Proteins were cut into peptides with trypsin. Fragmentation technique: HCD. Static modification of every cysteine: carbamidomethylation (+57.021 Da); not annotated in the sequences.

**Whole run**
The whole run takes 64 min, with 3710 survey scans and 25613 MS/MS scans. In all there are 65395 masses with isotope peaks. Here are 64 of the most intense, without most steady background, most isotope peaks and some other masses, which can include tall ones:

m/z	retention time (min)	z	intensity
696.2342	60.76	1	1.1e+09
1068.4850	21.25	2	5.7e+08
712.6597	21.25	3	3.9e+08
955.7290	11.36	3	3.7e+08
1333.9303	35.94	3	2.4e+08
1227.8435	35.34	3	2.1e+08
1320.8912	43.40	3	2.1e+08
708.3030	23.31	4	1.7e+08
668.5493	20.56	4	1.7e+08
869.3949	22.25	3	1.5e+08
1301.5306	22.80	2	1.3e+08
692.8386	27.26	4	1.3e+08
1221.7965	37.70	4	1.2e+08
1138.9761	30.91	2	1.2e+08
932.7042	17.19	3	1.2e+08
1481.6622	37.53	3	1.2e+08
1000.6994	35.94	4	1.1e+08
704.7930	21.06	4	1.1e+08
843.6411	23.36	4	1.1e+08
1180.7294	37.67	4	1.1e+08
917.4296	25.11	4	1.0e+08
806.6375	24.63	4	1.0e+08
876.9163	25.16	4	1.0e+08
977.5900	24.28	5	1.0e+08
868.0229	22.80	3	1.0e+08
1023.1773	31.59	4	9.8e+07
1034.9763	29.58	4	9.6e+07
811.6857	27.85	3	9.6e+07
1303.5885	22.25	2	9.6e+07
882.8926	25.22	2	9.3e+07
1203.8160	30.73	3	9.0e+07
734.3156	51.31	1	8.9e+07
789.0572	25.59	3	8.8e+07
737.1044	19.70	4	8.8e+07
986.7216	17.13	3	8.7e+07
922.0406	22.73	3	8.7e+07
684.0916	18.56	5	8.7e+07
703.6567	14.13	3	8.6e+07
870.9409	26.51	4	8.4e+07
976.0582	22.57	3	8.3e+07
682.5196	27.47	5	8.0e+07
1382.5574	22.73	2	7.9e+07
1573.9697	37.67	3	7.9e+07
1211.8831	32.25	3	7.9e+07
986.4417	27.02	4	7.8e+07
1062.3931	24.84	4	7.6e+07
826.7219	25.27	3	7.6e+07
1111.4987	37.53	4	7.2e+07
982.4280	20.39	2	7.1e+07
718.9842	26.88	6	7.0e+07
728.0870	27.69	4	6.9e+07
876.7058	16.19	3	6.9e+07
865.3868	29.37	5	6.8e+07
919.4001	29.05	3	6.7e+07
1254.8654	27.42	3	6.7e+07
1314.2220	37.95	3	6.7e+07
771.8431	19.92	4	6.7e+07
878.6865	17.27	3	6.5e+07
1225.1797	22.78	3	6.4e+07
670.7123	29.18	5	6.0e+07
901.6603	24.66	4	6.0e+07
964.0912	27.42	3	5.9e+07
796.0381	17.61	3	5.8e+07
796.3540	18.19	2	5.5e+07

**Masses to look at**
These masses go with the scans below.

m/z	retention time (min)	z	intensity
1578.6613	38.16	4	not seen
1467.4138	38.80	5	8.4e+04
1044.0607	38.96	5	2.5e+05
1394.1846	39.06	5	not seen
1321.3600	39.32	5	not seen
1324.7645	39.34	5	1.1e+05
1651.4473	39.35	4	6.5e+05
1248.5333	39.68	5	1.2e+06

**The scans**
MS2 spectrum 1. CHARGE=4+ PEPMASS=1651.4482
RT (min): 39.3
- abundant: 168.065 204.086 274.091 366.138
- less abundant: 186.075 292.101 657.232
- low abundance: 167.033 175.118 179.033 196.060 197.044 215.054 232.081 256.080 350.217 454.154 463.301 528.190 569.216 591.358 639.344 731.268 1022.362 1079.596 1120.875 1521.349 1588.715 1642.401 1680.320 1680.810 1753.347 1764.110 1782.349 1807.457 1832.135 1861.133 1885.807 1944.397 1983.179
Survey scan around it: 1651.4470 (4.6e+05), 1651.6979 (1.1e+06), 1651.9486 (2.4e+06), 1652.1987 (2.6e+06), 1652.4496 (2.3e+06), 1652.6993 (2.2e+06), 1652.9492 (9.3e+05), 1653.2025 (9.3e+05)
Peaks accounted for:
175.118  y1
639.344  y5
350.217  b3
463.301  b4
591.358  b5
1079.596  b9
168.065  ox HexNAc-2H2O
186.075  ox HexNAc-H2O
204.086  ox HexNAc
274.091  ox NeuAc-H2O
292.101  ox NeuAc
366.138  ox HexHexNAc
528.190  ox Hex2HexNAc
657.232  ox HexHexNAcNeuAc
1680.320  Y1++
1753.347  Y1+Fuc++
1680.810  Y1++ M+1
Call: VIHLQFNNIASITDDTFCKANDTSYIR carrying about 3446 Da of N-glycan of unsettled composition (prob. 0.90)

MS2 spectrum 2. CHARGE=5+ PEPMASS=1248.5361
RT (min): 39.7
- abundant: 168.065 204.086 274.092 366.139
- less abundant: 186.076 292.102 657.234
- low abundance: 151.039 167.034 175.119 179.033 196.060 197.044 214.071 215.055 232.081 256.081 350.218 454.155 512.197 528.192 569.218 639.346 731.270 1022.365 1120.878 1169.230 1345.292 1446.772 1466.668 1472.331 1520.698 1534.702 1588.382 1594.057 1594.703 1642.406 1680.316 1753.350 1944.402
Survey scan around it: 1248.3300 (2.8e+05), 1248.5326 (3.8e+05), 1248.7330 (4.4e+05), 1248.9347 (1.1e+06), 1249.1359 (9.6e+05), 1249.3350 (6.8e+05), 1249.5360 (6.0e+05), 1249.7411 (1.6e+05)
Peaks accounted for: nothing assigned
Call: unknown

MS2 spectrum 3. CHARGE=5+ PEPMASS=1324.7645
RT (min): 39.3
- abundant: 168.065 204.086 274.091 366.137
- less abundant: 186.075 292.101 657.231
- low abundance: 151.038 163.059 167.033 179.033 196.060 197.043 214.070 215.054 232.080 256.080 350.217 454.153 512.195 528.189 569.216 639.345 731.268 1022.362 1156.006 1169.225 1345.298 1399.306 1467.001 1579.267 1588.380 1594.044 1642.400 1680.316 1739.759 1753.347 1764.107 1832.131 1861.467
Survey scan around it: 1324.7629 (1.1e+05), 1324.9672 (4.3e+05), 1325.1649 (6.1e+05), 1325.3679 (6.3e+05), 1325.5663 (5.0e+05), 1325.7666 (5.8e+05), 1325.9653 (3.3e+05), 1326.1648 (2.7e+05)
Peaks accounted for: nothing assigned
Call: none found

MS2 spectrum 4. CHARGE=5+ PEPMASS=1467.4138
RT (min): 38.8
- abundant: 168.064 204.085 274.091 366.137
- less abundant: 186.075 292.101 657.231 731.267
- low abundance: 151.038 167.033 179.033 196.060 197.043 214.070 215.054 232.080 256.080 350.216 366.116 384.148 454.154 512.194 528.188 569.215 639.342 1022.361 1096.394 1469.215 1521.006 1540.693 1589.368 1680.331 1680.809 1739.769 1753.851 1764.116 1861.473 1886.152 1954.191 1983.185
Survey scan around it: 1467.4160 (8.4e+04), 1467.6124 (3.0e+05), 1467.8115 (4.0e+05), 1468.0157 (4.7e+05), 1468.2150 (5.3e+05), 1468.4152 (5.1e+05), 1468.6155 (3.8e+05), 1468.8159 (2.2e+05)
Peaks accounted for: nothing assigned
Call: not identified

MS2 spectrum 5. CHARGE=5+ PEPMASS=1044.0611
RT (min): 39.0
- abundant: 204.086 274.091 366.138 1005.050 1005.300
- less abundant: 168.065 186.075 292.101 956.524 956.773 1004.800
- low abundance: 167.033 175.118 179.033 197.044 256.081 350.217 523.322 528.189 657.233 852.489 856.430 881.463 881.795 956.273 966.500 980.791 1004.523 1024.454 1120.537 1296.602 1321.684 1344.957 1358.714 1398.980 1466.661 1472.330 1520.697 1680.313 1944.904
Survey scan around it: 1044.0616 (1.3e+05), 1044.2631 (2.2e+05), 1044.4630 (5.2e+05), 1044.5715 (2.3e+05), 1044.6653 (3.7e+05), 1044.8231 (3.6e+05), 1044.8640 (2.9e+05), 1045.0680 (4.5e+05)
Peaks accounted for: nothing assigned
Call: none found

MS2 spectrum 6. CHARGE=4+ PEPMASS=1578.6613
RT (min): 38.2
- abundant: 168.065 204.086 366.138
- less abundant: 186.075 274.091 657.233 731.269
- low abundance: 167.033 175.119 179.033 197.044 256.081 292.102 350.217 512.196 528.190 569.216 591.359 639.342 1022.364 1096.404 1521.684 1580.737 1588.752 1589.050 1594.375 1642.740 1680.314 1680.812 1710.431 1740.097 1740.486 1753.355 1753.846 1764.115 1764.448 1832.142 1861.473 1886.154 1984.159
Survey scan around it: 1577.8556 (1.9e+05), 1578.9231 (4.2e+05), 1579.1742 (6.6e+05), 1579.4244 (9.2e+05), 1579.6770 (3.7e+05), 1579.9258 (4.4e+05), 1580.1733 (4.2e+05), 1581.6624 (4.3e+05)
Peaks accounted for: nothing assigned
Call: no reliable match

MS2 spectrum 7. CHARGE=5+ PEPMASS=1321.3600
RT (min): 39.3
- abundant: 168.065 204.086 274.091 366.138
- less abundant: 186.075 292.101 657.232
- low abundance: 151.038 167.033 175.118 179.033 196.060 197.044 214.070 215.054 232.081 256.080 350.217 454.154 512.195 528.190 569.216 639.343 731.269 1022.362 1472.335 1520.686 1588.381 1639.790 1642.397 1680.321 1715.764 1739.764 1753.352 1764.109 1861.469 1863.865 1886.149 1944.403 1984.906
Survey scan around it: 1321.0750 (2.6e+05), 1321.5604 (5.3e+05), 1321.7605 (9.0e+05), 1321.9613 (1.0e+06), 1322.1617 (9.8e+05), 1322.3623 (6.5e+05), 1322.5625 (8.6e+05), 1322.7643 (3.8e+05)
Peaks accounted for: nothing assigned
Call: none found

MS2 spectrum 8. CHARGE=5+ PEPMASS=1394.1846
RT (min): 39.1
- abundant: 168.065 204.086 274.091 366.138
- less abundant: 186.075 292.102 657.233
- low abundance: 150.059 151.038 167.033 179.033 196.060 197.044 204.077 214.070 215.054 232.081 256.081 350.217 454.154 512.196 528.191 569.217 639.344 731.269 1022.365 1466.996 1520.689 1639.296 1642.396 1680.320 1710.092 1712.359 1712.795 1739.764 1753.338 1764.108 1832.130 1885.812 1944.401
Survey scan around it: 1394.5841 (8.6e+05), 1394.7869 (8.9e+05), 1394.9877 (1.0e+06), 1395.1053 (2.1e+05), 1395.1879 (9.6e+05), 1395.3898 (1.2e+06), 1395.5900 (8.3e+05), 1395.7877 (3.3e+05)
Peaks accounted for: nothing assigned
Call: no peptide assigned

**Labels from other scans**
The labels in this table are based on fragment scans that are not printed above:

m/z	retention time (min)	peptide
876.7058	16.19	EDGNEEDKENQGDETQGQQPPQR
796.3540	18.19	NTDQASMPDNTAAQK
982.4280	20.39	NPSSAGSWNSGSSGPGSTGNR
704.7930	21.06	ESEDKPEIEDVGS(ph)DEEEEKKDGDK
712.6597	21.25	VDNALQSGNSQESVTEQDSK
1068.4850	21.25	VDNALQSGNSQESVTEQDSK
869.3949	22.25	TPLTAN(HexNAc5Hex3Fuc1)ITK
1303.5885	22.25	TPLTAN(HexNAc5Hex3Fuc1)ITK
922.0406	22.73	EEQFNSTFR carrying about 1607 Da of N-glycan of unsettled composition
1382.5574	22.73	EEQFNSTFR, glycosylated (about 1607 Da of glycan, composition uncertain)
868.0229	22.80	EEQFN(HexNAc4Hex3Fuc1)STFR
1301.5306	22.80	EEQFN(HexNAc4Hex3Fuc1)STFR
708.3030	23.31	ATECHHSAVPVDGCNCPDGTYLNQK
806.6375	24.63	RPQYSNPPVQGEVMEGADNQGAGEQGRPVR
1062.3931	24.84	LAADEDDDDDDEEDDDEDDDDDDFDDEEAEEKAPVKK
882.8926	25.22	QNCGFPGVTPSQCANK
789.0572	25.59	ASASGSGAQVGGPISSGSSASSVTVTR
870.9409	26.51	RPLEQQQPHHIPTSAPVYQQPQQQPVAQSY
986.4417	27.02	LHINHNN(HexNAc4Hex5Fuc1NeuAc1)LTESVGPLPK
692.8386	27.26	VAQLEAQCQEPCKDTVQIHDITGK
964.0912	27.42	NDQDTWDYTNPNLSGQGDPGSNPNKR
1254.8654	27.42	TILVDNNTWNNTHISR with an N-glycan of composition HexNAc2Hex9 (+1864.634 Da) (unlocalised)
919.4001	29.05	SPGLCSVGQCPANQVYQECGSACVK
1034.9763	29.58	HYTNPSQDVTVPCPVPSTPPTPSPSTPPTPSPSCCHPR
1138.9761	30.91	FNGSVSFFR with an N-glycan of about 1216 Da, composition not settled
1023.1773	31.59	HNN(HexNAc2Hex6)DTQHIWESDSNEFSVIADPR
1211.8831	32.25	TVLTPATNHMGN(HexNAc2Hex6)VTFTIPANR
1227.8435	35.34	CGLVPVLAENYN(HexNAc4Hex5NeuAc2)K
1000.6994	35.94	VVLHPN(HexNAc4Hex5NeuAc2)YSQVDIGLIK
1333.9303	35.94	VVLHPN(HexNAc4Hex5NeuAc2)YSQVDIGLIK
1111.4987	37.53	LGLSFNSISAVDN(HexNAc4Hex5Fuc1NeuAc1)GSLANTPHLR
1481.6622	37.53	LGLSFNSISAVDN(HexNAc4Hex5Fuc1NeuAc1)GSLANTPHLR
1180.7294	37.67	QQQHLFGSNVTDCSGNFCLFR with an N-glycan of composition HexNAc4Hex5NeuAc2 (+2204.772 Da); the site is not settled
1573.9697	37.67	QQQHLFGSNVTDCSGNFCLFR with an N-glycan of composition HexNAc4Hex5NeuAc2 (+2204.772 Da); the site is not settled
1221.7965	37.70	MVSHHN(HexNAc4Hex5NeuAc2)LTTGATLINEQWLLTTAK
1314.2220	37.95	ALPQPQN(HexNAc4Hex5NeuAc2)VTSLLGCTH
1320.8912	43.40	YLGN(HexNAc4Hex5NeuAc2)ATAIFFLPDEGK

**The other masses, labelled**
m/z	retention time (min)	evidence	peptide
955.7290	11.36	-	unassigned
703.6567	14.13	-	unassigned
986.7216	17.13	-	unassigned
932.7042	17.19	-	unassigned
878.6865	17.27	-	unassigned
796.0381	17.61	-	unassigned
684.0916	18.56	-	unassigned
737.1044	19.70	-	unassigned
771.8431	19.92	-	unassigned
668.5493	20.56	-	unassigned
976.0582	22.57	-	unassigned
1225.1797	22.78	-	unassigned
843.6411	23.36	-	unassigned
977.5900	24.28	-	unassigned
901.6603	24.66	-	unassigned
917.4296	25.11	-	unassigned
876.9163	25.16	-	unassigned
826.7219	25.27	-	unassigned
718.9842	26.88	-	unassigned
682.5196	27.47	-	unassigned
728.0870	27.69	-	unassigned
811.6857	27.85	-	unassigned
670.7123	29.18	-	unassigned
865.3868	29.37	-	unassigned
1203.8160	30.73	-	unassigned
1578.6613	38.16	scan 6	unassigned
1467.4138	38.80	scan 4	unassigned
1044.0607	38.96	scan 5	unassigned
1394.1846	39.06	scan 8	unassigned
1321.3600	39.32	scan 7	unassigned
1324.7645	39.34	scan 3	unassigned
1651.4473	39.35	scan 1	VIHLQFNNIASITDDTFCKANDTSYIR carrying about 3446 Da of N-glycan of unsettled composition
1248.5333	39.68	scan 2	unassigned
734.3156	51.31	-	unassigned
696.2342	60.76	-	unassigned